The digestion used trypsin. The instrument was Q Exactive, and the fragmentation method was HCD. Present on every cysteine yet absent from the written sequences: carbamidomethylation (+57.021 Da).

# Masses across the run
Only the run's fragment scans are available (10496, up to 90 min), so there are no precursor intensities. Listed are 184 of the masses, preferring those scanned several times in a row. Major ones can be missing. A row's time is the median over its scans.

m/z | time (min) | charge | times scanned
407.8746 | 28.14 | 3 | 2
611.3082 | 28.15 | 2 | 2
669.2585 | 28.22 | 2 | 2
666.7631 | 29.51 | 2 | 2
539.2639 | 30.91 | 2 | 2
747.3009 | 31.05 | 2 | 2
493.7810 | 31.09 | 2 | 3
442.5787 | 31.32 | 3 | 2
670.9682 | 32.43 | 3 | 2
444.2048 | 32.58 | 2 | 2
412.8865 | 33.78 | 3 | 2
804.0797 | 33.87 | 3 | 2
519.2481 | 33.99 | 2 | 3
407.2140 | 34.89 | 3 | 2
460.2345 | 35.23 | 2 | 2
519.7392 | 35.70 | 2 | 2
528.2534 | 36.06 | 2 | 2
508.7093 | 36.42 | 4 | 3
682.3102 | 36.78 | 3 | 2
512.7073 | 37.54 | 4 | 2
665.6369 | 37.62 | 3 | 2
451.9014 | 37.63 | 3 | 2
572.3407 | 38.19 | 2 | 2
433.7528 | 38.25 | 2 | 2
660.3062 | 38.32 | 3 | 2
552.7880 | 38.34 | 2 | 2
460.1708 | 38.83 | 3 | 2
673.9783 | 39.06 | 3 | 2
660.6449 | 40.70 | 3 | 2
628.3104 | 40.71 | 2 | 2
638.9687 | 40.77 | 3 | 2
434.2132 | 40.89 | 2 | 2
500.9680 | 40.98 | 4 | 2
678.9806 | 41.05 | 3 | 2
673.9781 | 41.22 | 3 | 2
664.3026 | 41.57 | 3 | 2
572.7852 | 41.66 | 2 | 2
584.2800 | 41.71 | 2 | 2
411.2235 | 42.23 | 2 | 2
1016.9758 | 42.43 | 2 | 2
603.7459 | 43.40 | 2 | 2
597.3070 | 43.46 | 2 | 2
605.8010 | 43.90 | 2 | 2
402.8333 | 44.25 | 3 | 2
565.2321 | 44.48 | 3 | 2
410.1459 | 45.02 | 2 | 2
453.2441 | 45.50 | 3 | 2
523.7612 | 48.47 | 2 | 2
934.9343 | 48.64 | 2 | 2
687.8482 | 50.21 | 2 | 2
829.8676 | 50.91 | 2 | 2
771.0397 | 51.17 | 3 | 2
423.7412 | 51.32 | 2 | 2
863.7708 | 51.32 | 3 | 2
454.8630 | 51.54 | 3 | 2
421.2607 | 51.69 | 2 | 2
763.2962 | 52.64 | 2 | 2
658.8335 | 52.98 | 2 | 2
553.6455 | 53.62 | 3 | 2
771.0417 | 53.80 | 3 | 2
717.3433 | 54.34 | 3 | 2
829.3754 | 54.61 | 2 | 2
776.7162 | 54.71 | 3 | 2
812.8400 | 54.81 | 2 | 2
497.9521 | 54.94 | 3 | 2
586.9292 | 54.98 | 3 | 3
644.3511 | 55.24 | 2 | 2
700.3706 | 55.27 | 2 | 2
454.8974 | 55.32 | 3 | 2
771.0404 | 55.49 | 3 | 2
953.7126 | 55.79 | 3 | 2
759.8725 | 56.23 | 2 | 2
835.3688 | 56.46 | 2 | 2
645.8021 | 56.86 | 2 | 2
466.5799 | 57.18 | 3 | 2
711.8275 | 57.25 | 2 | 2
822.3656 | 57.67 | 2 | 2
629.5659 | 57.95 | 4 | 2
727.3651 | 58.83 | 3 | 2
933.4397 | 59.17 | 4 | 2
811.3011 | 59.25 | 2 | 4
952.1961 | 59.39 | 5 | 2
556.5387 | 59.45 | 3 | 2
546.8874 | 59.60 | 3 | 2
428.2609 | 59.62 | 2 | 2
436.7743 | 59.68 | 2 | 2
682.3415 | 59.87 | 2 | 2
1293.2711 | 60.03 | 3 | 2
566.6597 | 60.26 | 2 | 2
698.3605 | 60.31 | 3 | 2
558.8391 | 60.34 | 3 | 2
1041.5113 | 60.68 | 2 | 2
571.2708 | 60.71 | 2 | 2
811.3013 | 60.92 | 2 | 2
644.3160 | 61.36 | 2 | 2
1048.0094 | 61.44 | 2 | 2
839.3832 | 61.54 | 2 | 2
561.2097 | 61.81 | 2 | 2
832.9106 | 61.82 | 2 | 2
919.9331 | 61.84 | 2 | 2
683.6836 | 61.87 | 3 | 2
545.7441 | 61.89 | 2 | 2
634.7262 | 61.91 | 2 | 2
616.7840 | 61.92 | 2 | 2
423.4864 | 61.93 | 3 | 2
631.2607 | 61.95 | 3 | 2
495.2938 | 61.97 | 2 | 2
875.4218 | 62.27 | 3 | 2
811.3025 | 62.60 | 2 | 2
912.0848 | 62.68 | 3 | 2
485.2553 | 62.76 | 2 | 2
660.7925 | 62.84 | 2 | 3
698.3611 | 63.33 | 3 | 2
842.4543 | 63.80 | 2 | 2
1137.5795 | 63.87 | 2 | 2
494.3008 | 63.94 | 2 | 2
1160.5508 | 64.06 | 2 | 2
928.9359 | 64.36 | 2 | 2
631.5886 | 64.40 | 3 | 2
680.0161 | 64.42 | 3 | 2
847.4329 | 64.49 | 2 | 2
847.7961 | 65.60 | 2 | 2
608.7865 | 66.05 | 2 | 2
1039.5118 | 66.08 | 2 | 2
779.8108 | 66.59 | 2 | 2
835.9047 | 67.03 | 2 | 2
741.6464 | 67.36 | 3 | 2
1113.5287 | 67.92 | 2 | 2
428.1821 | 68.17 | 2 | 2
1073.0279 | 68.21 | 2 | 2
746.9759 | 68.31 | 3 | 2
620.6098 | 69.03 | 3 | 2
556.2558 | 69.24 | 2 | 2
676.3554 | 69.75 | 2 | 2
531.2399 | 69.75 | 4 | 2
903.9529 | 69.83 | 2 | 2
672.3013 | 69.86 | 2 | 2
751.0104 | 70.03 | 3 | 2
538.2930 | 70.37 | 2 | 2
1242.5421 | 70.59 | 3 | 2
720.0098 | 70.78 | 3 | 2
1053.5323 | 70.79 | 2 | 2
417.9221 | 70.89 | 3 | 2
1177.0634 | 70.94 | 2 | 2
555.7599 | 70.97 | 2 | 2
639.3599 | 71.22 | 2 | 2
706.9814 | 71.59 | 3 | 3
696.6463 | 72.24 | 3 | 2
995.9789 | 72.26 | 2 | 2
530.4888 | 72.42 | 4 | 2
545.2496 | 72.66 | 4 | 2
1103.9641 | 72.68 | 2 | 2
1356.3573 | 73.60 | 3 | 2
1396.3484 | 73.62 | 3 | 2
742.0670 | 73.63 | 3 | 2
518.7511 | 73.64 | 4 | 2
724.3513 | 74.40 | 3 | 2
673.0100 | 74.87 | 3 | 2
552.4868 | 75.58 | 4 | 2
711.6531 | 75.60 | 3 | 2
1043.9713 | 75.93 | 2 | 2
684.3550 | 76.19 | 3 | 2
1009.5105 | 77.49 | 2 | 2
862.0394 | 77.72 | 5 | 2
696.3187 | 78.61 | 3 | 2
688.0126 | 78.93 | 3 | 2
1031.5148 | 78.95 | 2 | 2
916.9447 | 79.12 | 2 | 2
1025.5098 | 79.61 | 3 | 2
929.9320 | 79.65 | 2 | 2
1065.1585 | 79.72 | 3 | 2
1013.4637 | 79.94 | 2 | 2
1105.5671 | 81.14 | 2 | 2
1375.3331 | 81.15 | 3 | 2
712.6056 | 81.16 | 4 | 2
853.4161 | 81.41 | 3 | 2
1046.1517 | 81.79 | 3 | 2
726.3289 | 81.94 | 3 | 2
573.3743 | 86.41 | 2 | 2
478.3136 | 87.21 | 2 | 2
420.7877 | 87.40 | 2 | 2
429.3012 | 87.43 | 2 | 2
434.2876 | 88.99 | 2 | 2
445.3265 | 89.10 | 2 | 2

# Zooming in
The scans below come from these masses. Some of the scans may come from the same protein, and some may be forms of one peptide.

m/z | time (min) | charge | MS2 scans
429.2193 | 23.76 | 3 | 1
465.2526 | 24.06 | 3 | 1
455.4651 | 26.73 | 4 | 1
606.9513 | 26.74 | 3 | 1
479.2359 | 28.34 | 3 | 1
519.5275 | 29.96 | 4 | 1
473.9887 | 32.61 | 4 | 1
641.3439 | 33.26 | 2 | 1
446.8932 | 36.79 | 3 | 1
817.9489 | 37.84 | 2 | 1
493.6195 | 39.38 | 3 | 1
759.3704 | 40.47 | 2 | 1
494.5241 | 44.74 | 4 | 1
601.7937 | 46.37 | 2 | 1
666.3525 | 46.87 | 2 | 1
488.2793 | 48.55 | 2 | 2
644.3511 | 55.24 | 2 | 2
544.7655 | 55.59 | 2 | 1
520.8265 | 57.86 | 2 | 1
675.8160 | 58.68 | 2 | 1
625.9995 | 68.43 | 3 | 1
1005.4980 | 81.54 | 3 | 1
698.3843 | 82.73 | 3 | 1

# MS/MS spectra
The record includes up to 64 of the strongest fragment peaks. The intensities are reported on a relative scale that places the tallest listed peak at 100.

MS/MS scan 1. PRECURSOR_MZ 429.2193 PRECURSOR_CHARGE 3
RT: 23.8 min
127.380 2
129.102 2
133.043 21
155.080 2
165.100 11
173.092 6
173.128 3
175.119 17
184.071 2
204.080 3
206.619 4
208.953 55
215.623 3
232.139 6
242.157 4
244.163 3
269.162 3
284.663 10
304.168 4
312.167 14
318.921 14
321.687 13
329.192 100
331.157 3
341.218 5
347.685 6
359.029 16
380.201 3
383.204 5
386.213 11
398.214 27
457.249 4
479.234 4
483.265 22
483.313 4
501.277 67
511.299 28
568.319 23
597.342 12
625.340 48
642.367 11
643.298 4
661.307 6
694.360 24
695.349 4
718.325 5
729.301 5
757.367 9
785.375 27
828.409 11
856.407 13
Peptide call: RPGSIGGCATPGR, firm
Peaks accounted for: y1 at 175.12, y2 at 232.14, y3 at 329.19, y3^2 at 165.10, y4^2 at 215.62, y5 at 501.28, y6 at 661.31, y6^2 at 331.16, y7 at 718.33, b4 at 398.21, b5 at 511.30, b6 at 568.32, b6^2 at 284.66, b7 at 625.34, b8 at 785.38, b9 at 856.41, b10^2 at 479.23, y3-NH3 at 312.17, y4-H2O^2 at 206.62, y5-H2O at 483.27, y6-H2O at 643.30, b4-H2O at 380.20, b7-H2O^2 at 304.17, a7 at 597.34, a9 at 828.41, PG internal at 155.08, AT internal at 173.09, imm C(cam) at 133.04

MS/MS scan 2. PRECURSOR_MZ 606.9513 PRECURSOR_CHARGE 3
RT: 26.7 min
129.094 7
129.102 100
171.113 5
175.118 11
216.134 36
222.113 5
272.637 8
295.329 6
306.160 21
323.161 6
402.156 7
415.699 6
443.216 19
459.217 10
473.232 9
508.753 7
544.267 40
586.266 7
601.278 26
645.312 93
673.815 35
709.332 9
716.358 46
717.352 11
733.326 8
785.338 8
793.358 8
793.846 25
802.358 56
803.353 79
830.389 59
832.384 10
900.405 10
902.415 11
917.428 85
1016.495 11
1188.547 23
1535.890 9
Peptide call: SKGEAGTGDVSNATTHMR, firm
Peaks accounted for: y1 at 175.12, y2 at 306.16, y3 at 443.22, y3^2 at 222.11, y4 at 544.27, y4^2 at 272.64, y5 at 645.31, y5^2 at 323.16, y6 at 716.36, y7 at 830.39, y7^2 at 415.70, y8 at 917.43, y8^2 at 459.22, y9 at 1016.50, y9^2 at 508.75, y11 at 1188.55, y13^2 at 673.82, y14^2 at 709.33, y16^2 at 802.36, b2 at 216.13, b5 at 473.23, b9 at 803.35, b10 at 902.42, y8-NH3 at 900.41, y11-NH3^2 at 586.27, y16-H2O^2 at 793.36, y16-NH3^2 at 793.85, b9-H2O at 785.34, prec-NH3^3 at 601.28

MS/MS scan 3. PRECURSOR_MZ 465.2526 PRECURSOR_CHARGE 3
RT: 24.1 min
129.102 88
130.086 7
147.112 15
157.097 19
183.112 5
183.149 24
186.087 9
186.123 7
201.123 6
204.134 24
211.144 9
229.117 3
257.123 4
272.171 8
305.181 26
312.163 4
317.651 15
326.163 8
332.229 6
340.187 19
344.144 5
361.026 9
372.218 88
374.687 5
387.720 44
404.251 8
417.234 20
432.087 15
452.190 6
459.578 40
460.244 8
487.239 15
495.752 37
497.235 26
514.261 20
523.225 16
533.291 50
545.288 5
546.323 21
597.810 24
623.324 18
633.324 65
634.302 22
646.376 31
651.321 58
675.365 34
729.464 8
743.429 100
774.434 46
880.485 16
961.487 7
Peptide call: KANAEHPIEVTGK, firm
Peaks accounted for: y1 at 147.11, y2 at 204.13, y3 at 305.18, y4 at 404.25, y5 at 533.29, y6 at 646.38, y7 at 743.43, y7^2 at 372.22, y8 at 880.49, y11^2 at 597.81, y12^2 at 633.32, b5 at 514.26, b6 at 651.32, b6^2 at 326.16, b7^2 at 374.69, b9^2 at 495.75, b10^2 at 545.29, y1-H2O at 129.10, y1-NH3 at 130.09, y2-H2O at 186.12, b2-NH3 at 183.11, b5-NH3 at 497.24, b6-NH3^2 at 317.65, b9-NH3^2 at 487.24, a6 at 623.32, prec-NH3^3 at 459.58, PI-CO internal at 183.15, AN internal at 186.09, VT internal at 201.12, PI internal at 211.14, EV internal at 229.12, ANA internal at 257.12, PIE internal at 340.19, NAEH internal at 452.19

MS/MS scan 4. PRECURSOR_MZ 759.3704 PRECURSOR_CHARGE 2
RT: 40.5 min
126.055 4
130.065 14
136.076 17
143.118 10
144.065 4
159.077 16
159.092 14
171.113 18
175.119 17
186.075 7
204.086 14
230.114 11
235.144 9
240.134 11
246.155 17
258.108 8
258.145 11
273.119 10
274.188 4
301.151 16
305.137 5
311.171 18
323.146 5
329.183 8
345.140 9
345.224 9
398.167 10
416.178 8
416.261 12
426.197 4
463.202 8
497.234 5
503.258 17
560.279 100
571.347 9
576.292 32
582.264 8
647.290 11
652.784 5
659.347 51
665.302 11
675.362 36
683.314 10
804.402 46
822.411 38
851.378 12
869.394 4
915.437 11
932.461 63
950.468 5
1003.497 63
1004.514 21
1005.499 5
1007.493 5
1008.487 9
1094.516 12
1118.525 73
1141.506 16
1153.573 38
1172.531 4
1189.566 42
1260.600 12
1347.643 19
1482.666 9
Peptide call: VASAADAQEVCAAVR, firm
Peaks accounted for: y1 at 175.12, y2 at 274.19, y3 at 345.22, y4 at 416.26, y5 at 576.29, y6 at 675.36, y7 at 804.40, y8 at 932.46, y9 at 1003.50, y10 at 1118.53, y11 at 1189.57, y12 at 1260.60, y13 at 1347.64, b2 at 171.11, b3 at 258.15, b4 at 329.18, y8-NH3 at 915.44, y11-NH3 at 1172.53, b3-H2O at 240.13, b4-H2O at 311.17, b6-H2O at 497.23, a2 at 143.12, AS internal at 159.08, ASA internal at 230.11, QE internal at 258.11, ASAA internal at 301.15, SAAD internal at 345.14

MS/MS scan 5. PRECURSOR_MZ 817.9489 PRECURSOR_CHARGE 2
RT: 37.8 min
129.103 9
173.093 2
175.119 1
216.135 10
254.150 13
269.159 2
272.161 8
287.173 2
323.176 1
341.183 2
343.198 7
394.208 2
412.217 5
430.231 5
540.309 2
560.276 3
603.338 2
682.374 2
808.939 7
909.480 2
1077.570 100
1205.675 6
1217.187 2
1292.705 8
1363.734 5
Peptide call: ATVASKPANTTTAVFR, good
Peaks accounted for: y1 at 175.12, y8 at 909.48, y10 at 1077.57, y11 at 1205.68, y11^2 at 603.34, y12 at 1292.71, y13 at 1363.73, y13^2 at 682.37, b2 at 173.09, b3 at 272.16, b4 at 343.20, b5 at 430.23, b3-H2O at 254.15, b5-H2O at 412.22, b6-H2O at 540.31, prec-H2O^2 at 808.94, SK internal at 216.14, ASK-H2O internal at 269.16, ASK internal at 287.17

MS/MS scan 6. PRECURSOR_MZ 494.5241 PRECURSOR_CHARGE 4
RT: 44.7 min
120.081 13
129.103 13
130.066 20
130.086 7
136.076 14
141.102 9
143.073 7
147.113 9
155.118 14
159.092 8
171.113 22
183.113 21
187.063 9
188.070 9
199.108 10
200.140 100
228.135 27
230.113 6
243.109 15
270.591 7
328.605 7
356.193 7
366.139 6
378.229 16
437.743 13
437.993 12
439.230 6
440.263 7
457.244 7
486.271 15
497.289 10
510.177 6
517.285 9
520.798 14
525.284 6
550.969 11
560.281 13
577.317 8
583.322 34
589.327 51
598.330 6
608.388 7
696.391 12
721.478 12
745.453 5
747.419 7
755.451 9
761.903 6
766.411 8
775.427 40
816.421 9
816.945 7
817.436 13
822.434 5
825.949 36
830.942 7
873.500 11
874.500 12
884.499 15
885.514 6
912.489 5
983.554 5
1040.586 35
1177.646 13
Peptide call: NIPTGTTIHGVELRPGGGAK, firm
Peaks accounted for: y1 at 147.11, y6 at 486.27, y8 at 755.45, y8^2 at 378.23, y9 at 884.50, y10 at 983.55, y11 at 1040.59, y11^2 at 520.80, y12 at 1177.65, y12^2 at 589.33, y14^2 at 696.39, y16^2 at 775.43, y16^3 at 517.29, y17^2 at 825.95, y17^3 at 550.97, y18^3 at 583.32, y18^4 at 437.74, b2 at 228.14, y1-H2O at 129.10, y1-NH3 at 130.09, y16-H2O^2 at 766.41, y17-H2O^2 at 816.95, y17-NH3^2 at 817.44, a2 at 200.14, PT-CO internal at 171.11, PT internal at 199.11, GGGA internal at 243.11, y18^4 M+1 at 437.99
Probable second peptide in the scan: LVRPAAIYTGPAPR, 3+, precursor 494.62. Ions: y4 at 440.26, y6 at 598.33, b6 at 608.39, b7 at 721.48

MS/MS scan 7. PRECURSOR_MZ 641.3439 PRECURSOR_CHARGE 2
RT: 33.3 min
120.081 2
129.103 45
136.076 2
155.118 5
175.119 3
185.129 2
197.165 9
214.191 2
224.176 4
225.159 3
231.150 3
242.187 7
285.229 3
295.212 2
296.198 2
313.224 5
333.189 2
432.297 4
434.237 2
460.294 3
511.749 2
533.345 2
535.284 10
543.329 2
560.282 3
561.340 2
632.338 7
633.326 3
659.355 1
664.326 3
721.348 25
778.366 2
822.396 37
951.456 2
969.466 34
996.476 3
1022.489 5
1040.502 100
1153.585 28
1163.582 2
Peptide call: KIAFTGETTTGR, firm
Peaks accounted for: y1 at 175.12, y3 at 333.19, y4 at 434.24, y5 at 535.28, y6 at 664.33, y7 at 721.35, y8 at 822.40, y9 at 969.47, y10 at 1040.50, y11 at 1153.59, b2 at 242.19, b3 at 313.22, b4 at 460.29, b5 at 561.34, y9-H2O at 951.46, y10-H2O at 1022.49, y10-H2O^2 at 511.75, b2-H2O at 224.18, b2-NH3 at 225.16, b3-H2O at 295.21, b3-NH3 at 296.20, b5-H2O at 543.33, a2 at 214.19, a3 at 285.23, a4 at 432.30, a5 at 533.35, prec-H2O^2 at 632.34, IA internal at 185.13, imm F at 120.08

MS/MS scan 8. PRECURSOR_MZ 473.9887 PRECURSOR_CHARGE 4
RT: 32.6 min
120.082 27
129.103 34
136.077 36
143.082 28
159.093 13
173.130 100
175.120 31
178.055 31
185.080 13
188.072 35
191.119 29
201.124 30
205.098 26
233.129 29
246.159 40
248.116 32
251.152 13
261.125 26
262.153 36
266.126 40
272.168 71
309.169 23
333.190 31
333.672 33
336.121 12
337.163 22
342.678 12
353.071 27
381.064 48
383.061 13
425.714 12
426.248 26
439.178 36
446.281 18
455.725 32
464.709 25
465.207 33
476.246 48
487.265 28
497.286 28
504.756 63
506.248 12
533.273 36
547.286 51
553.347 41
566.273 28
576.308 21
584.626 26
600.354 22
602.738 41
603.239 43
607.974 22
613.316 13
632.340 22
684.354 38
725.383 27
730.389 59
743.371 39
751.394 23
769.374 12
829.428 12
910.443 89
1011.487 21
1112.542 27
Peptide call: AAGAHPYLTTPEHTAEAR, firm
Peaks accounted for: y1 at 175.12, y2 at 246.16, y5 at 547.29, y6 at 684.35, y6^2 at 342.68, y8 at 910.44, y8^2 at 455.73, y9 at 1011.49, y9^2 at 506.25, y10 at 1112.54, y11^2 at 613.32, y13^2 at 743.37, y17^3 at 607.97, b2 at 143.08, y6-H2O^2 at 333.67, GAH internal at 266.13, AGAH internal at 337.16, PYLTT internal at 576.31, imm Y at 136.08

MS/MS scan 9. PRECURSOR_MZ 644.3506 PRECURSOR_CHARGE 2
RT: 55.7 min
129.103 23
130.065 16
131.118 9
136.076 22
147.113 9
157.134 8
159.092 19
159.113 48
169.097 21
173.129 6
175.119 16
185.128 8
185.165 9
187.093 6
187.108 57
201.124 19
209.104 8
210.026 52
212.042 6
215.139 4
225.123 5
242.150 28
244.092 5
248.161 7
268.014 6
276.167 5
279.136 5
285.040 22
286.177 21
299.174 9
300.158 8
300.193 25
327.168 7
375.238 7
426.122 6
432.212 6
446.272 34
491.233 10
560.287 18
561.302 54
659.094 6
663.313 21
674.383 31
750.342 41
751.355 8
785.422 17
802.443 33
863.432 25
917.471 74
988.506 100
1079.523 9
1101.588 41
Peptide call: SVLADQIDAVTR, firm
Peaks accounted for: y1 at 175.12, y2 at 276.17, y3 at 375.24, y4 at 446.27, y5 at 561.30, y6 at 674.38, y7 at 802.44, y8 at 917.47, y9 at 988.51, y10 at 1101.59, b2 at 187.11, b3 at 300.19, y7-NH3 at 785.42, b2-H2O at 169.10, a2 at 159.11, LA-CO internal at 157.13, VT-CO internal at 173.13, LA internal at 185.13, VT internal at 201.12, QI internal at 242.15, DQ internal at 244.09, LAD internal at 300.16

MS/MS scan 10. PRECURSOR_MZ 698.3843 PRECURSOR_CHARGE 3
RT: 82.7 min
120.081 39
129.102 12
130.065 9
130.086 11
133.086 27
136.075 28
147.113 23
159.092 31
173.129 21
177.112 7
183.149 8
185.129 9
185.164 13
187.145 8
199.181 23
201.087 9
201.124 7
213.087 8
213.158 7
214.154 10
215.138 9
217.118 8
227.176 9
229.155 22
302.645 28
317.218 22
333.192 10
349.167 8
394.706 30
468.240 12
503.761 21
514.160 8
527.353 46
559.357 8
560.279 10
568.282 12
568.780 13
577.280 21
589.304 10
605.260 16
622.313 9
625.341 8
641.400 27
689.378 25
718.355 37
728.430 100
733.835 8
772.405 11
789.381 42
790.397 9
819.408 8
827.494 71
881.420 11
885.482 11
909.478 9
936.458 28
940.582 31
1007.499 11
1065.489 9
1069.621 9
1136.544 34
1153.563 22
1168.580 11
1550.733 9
Peptide call: QLDGAHIAFAELVSNPIGLK, good
Peaks accounted for: y1 at 147.11, y3 at 317.22, y5 at 527.35, y6 at 641.40, y7 at 728.43, y8 at 827.49, y9 at 940.58, y10 at 1069.62, b11 at 1153.56, b11^2 at 577.28, y1-H2O at 129.10, y1-NH3 at 130.09, b6-NH3 at 605.26, b6-H2O^2 at 302.65, b7-NH3 at 718.36, b8-NH3 at 789.38, b8-H2O^2 at 394.71, b9-NH3 at 936.46, b9-H2O^2 at 468.24, b10-NH3 at 1007.50, b10-H2O^2 at 503.76, b11-NH3 at 1136.54, b11-H2O^2 at 568.28, b11-NH3^2 at 568.78, a2 at 214.15, IA internal at 185.13, LV-CO internal at 185.16, AE internal at 201.09, LV internal at 213.16, imm F at 120.08

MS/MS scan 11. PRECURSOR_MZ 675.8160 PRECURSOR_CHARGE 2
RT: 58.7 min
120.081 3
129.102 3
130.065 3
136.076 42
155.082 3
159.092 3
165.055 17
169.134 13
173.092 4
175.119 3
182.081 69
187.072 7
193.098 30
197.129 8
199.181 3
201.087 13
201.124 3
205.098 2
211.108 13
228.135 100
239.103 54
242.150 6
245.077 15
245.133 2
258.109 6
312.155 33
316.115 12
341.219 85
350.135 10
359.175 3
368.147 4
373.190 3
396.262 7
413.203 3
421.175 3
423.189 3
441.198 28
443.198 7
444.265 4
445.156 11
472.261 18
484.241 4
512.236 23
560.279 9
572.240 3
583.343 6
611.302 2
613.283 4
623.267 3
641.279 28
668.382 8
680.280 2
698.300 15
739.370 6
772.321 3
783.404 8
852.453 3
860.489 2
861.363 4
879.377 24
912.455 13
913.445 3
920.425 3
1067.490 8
Peptide call: VQIMPVDEAEGY, firm
Peaks accounted for: y1 at 182.08, y2 at 239.10, y3 at 368.15, y8 at 879.38, b2 at 228.14, b3 at 341.22, b4 at 472.26, b6 at 668.38, b7 at 783.40, b8 at 912.46, y3-H2O at 350.14, y4-H2O at 421.18, y8-H2O at 861.36, b2-NH3 at 211.11, a4 at 444.27, PV-CO internal at 169.13, EA-CO internal at 173.09, EG internal at 187.07, PV internal at 197.13, EA internal at 201.09, QI internal at 242.15, DE internal at 245.08, IM internal at 245.13, AEG internal at 258.11, PVD internal at 312.16, DEA internal at 316.12, QIM internal at 373.19, PVDE internal at 441.20, MPVD internal at 443.20, DEAE internal at 445.16, PVDEA internal at 512.24, PVDEAE internal at 641.28, imm Y at 136.08

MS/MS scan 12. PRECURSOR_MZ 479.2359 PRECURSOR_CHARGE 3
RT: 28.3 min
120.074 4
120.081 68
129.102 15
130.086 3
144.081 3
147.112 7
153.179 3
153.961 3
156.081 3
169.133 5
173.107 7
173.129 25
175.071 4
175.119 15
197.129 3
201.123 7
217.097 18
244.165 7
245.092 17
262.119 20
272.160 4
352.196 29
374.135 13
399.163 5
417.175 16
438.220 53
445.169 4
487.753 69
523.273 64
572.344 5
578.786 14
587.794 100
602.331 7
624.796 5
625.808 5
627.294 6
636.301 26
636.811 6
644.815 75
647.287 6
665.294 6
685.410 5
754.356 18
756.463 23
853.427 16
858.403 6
Peptide call: FNEAVGDRATAER, firm
Peaks accounted for: y1 at 175.12, y6^2 at 352.20, y8^2 at 438.22, y9^2 at 487.75, y10^2 at 523.27, y11^2 at 587.79, y12^2 at 644.82, b2 at 262.12, y8-NH3 at 858.40, y11-H2O^2 at 578.79, y12-NH3^2 at 636.30, b2-NH3 at 245.09, b3-NH3 at 374.14, b4-NH3 at 445.17, imm F at 120.08

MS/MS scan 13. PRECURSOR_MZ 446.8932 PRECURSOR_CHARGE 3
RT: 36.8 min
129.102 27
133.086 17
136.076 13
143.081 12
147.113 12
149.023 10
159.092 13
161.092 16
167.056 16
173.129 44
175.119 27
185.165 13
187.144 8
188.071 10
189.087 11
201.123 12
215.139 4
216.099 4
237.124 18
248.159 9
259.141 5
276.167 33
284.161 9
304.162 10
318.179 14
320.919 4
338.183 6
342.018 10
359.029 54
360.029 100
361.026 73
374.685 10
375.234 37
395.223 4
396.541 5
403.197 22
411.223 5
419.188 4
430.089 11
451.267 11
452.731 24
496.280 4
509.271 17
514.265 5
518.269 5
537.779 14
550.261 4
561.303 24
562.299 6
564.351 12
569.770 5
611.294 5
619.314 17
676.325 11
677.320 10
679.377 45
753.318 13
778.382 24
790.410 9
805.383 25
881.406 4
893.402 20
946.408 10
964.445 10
Peptide call: TYRELDDAVTR, firm
Peaks accounted for: y1 at 175.12, y2 at 276.17, y3 at 375.23, y5 at 561.30, y6 at 676.33, y9^2 at 537.78, y10^2 at 619.31, b4 at 550.26, b6 at 778.38, b7 at 893.40, b8 at 964.45, y2-NH3 at 259.14, b8-H2O at 946.41, a2 at 237.12, RELD internal at 514.27, YREL internal at 562.30, imm Y at 136.08

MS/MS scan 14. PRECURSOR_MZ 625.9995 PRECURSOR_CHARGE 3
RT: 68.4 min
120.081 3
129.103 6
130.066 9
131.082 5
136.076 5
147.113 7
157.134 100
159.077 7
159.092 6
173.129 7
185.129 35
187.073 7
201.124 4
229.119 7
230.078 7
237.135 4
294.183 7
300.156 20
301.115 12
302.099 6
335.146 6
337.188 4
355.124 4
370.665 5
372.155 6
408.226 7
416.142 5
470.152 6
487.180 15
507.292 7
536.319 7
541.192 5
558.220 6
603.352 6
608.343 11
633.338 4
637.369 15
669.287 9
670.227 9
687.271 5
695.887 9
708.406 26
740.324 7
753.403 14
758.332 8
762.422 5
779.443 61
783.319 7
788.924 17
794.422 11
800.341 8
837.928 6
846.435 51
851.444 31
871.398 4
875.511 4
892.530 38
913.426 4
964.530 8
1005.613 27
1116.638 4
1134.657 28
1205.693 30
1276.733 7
Peptide call: ALDADNAAELIAATNKFK, firm
Peaks accounted for: y1 at 147.11, y2 at 294.18, y4 at 536.32, y5 at 637.37, y6 at 708.41, y7 at 779.44, y8 at 892.53, y9 at 1005.61, y10 at 1134.66, y11 at 1205.69, y11^2 at 603.35, y12 at 1276.73, y13^2 at 695.89, y14^2 at 753.40, y15^2 at 788.92, y16^2 at 846.44, b2 at 185.13, b3 at 300.16, y1-H2O at 129.10, y7-NH3 at 762.42, y10-H2O at 1116.64, y16-NH3^2 at 837.93, a2 at 157.13, DA-CO internal at 159.08, DA internal at 187.07, LD-CO internal at 201.12, LD internal at 229.12, DN internal at 230.08, ADN internal at 301.12, DAD internal at 302.10, ADNA internal at 372.16, DADN internal at 416.14, imm F at 120.08

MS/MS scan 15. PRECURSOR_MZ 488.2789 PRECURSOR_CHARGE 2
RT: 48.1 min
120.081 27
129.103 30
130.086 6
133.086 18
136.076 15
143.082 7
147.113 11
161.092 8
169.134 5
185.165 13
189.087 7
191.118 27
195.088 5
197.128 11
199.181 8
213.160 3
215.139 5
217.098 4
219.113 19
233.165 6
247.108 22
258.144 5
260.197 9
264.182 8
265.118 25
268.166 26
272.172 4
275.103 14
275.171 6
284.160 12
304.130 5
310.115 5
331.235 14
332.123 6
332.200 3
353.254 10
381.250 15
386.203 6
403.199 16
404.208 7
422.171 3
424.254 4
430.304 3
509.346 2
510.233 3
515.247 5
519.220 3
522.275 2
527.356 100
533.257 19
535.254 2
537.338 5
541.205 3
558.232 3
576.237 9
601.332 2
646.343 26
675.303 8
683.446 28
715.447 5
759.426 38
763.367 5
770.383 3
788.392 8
Peptide call: EYGVPVAIK, firm
Peaks accounted for: y1 at 147.11, y2 at 260.20, y3 at 331.24, y4 at 430.30, y5 at 527.36, y5^2 at 264.18, y7 at 683.45, y1-H2O at 129.10, y1-NH3 at 130.09, b2-H2O at 275.10, b3-H2O at 332.12, a2 at 265.12, PVA internal at 268.17, PVAI internal at 381.25, imm Y at 136.08

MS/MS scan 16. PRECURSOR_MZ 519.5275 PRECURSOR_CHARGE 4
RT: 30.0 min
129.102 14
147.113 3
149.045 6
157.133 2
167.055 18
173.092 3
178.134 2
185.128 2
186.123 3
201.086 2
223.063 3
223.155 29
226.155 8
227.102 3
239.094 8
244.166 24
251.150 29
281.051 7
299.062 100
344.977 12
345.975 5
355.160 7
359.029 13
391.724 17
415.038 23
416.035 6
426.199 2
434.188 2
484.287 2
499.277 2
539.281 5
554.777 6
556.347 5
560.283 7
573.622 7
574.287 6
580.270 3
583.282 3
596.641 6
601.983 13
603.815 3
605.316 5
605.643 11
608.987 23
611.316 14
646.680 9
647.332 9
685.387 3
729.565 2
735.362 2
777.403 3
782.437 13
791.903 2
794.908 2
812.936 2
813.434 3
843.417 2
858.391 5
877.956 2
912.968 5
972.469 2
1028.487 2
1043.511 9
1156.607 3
Peptide call: HIAEETARAEGKPEQALPK, firm
Peaks accounted for: y1 at 147.11, y2 at 244.17, y5 at 556.35, y6 at 685.39, y7 at 782.44, y7^2 at 391.72, y9^2 at 484.29, y14^3 at 499.28, y15^2 at 812.94, y17^2 at 912.97, y17^3 at 608.99, y18^3 at 646.68, b2 at 251.15, b5 at 580.27, b10^2 at 554.78, b11^2 at 583.28, b12^2 at 647.33, b16^3 at 573.62, b17^3 at 611.32, y1-H2O at 129.10, y2-H2O at 226.16, b11-H2O^2 at 574.29, a2 at 223.16, PEQ internal at 355.16, PEQA internal at 426.20, PEQAL internal at 539.28, y15^2 M+1 at 813.43

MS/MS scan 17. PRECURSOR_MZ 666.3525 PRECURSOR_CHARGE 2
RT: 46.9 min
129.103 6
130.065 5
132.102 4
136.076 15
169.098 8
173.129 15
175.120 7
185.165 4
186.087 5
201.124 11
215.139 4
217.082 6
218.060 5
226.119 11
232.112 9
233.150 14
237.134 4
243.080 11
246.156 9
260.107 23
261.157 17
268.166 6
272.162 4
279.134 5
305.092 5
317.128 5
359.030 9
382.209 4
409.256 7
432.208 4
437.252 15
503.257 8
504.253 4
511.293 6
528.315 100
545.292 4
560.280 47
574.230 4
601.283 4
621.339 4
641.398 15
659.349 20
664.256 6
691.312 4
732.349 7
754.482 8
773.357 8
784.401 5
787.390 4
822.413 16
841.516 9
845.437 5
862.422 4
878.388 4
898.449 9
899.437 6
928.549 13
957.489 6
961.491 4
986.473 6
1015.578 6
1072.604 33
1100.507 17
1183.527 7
Peptide call: VCGSSSLIPAVNK, firm
Peaks accounted for: y2 at 261.16, y5 at 528.32, y6 at 641.40, y7 at 754.48, y8 at 841.52, y9 at 928.55, y10 at 1015.58, y11 at 1072.60, b2 at 260.11, b3 at 317.13, b7 at 691.31, y1-H2O at 129.10, y5-NH3 at 511.29, a2 at 232.11, PAV internal at 268.17, CGS internal at 305.09, PAVN internal at 382.21

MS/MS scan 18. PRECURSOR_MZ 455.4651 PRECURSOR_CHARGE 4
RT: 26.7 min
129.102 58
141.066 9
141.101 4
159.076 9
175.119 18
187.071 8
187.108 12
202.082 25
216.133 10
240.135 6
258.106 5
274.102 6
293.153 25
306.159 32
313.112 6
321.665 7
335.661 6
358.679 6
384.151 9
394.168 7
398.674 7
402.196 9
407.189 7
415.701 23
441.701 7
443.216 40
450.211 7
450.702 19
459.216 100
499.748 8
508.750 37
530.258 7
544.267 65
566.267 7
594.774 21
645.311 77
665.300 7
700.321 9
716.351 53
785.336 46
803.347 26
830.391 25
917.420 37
The same neutral mass as scan 2, in a different charge state and at about the same time. Shared peaks include that scan's y4, y5, y6, y7, y7^2, y8, y8^2 and y9^2.
Peptide call: SKGEAGTGDVSNATTHMR, firm
Peaks accounted for: y1 at 175.12, y2 at 306.16, y3 at 443.22, y4 at 544.27, y5 at 645.31, y6 at 716.35, y6^2 at 358.68, y7 at 830.39, y7^2 at 415.70, y8 at 917.42, y8^2 at 459.22, y9^2 at 508.75, y10^2 at 566.27, y11^2 at 594.77, b2 at 216.13, b4 at 402.20, b6 at 530.26, b9 at 803.35, y7-NH3^2 at 407.19, y8-H2O^2 at 450.21, y8-NH3^2 at 450.70, y9-H2O^2 at 499.75, y13-NH3^2 at 665.30, y14-H2O^2 at 700.32, b8-H2O^2 at 335.66, b9-H2O at 785.34, GT-H2O internal at 141.07, GT internal at 159.08, GE internal at 187.07, VS internal at 187.11, SN internal at 202.08, GEA internal at 258.11, TGD internal at 274.10

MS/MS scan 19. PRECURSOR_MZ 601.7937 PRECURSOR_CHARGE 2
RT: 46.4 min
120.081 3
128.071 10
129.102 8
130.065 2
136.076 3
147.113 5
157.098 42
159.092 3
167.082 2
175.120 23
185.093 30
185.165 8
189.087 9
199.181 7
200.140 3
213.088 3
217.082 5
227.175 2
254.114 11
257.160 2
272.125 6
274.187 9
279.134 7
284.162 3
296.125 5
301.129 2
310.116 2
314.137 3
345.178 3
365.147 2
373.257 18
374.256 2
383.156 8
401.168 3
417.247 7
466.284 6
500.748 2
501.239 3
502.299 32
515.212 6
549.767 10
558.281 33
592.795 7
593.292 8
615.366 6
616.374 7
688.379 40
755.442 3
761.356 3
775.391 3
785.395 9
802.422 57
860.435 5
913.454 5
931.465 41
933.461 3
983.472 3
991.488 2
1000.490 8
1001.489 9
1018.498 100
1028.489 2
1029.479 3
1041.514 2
Peptide call: SPSENWEVVR, firm
Peaks accounted for: y1 at 175.12, y2 at 274.19, y3 at 373.26, y4 at 502.30, y5 at 688.38, y6 at 802.42, y7 at 931.47, y8 at 1018.50, y9^2 at 558.28, b2 at 185.09, b3 at 272.13, b4 at 401.17, b5 at 515.21, y2-NH3 at 257.16, y6-NH3 at 785.40, y7-H2O at 913.45, y8-H2O at 1000.49, y8-H2O^2 at 500.75, y8-NH3^2 at 501.24, y9-NH3^2 at 549.77, b2-H2O at 167.08, b3-H2O at 254.11, b4-H2O at 383.16, a2 at 157.10, prec-H2O^2 at 592.80, SE-CO internal at 189.09, SE internal at 217.08, PSE-H2O internal at 296.13, NW internal at 301.13, PSE internal at 314.14, imm W at 159.09, prec-H2O^2 M+1 at 593.29, y8-H2O M+1 at 1001.49

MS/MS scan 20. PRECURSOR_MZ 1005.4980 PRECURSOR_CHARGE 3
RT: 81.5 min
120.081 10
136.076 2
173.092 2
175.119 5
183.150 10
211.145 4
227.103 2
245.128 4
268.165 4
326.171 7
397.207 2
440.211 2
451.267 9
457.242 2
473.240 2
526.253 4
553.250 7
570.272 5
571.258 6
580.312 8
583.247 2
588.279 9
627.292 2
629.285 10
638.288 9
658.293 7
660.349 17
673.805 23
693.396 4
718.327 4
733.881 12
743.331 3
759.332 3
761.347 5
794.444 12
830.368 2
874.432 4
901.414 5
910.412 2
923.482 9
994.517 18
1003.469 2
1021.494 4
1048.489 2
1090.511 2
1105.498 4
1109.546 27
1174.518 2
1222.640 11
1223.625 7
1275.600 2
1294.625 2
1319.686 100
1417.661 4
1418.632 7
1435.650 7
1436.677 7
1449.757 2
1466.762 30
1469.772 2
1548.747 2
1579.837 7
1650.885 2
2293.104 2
Peptide call: ATLGNMSPEFGSTAAIFPIDAETIEYLR, firm
Peaks accounted for: y1 at 175.12, y3 at 451.27, y4 at 580.31, y5 at 693.40, y6 at 794.44, y7 at 923.48, y8 at 994.52, y9 at 1109.55, y10 at 1222.64, y11 at 1319.69, y11^2 at 660.35, y12 at 1466.76, y12^2 at 733.88, y13 at 1579.84, y14 at 1650.89, b2 at 173.09, b5 at 457.24, b6 at 588.28, b9 at 901.41, b10 at 1048.49, b11 at 1105.50, b15 at 1435.65, b16 at 1548.75, b3-H2O at 268.17, b5-NH3 at 440.21, b6-H2O at 570.27, b6-NH3 at 571.26, b7-NH3 at 658.29, b12-H2O at 1174.52, b15-H2O at 1417.66, b15-NH3 at 1418.63, PI-CO internal at 183.15, PI internal at 211.15, PE internal at 227.10, FP internal at 245.13, PID internal at 326.17, PIDA internal at 397.21, FPID internal at 473.24, PIDAE internal at 526.25, imm F at 120.08, imm Y at 136.08

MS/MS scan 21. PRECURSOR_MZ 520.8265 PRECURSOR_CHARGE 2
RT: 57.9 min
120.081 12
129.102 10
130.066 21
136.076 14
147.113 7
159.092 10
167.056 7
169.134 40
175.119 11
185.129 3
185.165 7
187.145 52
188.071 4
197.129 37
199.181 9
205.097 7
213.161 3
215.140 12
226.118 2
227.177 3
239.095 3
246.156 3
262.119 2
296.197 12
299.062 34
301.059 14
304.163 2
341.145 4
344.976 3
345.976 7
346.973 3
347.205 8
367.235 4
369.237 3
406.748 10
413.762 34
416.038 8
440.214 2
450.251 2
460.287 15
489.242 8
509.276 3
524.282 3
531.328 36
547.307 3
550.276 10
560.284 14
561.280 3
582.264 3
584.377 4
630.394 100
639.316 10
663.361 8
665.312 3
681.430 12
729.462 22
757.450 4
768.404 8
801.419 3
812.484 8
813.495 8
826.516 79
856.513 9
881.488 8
Peptide call: TIPVVALTRA, firm
Peaks accounted for: y2 at 246.16, y3 at 347.21, y4 at 460.29, y5 at 531.33, y6 at 630.39, y7 at 729.46, y8 at 826.52, y8^2 at 413.76, b2 at 215.14, b2-H2O at 197.13, a2 at 187.15, AL internal at 185.13, PVV internal at 296.20, PVVA internal at 367.24

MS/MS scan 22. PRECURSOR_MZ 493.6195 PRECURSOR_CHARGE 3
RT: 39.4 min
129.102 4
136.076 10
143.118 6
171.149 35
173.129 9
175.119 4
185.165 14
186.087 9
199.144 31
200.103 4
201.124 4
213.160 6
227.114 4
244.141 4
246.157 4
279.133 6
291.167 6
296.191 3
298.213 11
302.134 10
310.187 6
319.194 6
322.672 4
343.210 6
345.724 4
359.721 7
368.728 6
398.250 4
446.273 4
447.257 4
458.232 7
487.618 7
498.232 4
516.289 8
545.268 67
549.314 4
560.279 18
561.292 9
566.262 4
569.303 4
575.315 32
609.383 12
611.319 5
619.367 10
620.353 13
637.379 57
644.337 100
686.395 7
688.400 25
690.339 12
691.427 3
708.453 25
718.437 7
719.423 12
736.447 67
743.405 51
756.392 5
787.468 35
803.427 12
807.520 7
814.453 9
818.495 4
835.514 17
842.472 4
Peptide call: QLRPAAVVVSRPEG, firm
Peaks accounted for: y3 at 302.13, y4 at 458.23, y5 at 545.27, y6 at 644.34, y6^2 at 322.67, y7 at 743.41, y8 at 842.47, b3 at 398.25, b6 at 637.38, b6^2 at 319.19, b7 at 736.45, b7^2 at 368.73, b8 at 835.51, b5-NH3 at 549.31, b6-H2O at 619.37, b6-NH3 at 620.35, b6-H2O^2 at 310.19, b7-H2O at 718.44, b7-NH3 at 719.42, b7-H2O^2 at 359.72, b8-NH3 at 818.50, a6 at 609.38, a7 at 708.45, a8 at 807.52, prec-H2O^3 at 487.62, SR internal at 244.14, VSR internal at 343.21
Probable second peptide in the scan: VVVIGAGVSGK, 2+, precursor 493.30. Ions: b2 at 199.14, y3 at 291.17, b3 at 298.21, y5 at 447.26, y7 at 575.32, y8 at 688.40, y9 at 787.47

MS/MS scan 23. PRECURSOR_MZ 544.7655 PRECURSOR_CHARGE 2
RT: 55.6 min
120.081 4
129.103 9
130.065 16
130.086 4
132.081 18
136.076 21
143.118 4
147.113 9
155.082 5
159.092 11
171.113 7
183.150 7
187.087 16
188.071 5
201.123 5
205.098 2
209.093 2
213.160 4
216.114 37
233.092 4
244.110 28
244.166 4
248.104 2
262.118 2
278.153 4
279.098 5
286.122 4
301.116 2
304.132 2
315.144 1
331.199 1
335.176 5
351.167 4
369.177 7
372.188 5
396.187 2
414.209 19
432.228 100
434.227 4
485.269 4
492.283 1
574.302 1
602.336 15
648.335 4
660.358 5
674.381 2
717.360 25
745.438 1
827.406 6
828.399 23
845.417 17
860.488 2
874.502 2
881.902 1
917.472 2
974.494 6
Peptide call: GWQDGIPGMK, firm
Peaks accounted for: y1 at 147.11, y2 at 278.15, y3 at 335.18, y4 at 432.23, y6 at 602.34, y7 at 717.36, y8 at 845.42, b2 at 244.11, y1-H2O at 129.10, y1-NH3 at 130.09, y8-H2O at 827.41, y8-NH3 at 828.40, y8-H2O^2 at 414.21, a2 at 216.11, GI-CO internal at 143.12, PG internal at 155.08, GI internal at 171.11, PGM internal at 286.12, QDG internal at 301.12, WQ internal at 315.14, imm W at 159.09

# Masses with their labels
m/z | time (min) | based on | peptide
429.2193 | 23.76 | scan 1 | RPGSIGGCATPGR
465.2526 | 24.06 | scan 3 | KANAEHPIEVTGK
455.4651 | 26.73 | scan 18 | SKGEAGTGDVSNATTHMR
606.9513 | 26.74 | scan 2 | SKGEAGTGDVSNATTHMR
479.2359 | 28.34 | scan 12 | FNEAVGDRATAER
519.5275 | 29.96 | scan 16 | HIAEETARAEGKPEQALPK
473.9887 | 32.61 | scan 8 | AAGAHPYLTTPEHTAEAR
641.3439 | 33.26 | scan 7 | KIAFTGETTTGR
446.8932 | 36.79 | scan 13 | TYRELDDAVTR
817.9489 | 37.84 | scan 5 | ATVASKPANTTTAVFR
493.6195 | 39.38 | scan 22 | QLRPAAVVVSRPEG
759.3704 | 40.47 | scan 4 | VASAADAQEVCAAVR
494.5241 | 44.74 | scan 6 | NIPTGTTIHGVELRPGGGAK
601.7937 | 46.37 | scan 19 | SPSENWEVVR
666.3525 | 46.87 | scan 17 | VCGSSSLIPAVNK
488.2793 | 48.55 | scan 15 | EYGVPVAIK
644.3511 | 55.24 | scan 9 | SVLADQIDAVTR
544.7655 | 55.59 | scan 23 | GWQDGIPGMK
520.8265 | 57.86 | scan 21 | TIPVVALTRA
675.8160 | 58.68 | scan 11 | VQIMPVDEAEGY
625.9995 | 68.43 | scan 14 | ALDADNAAELIAATNKFK
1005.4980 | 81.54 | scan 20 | ATLGNMSPEFGSTAAIFPIDAETIEYLR
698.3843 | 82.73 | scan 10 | QLDGAHIAFAELVSNPIGLK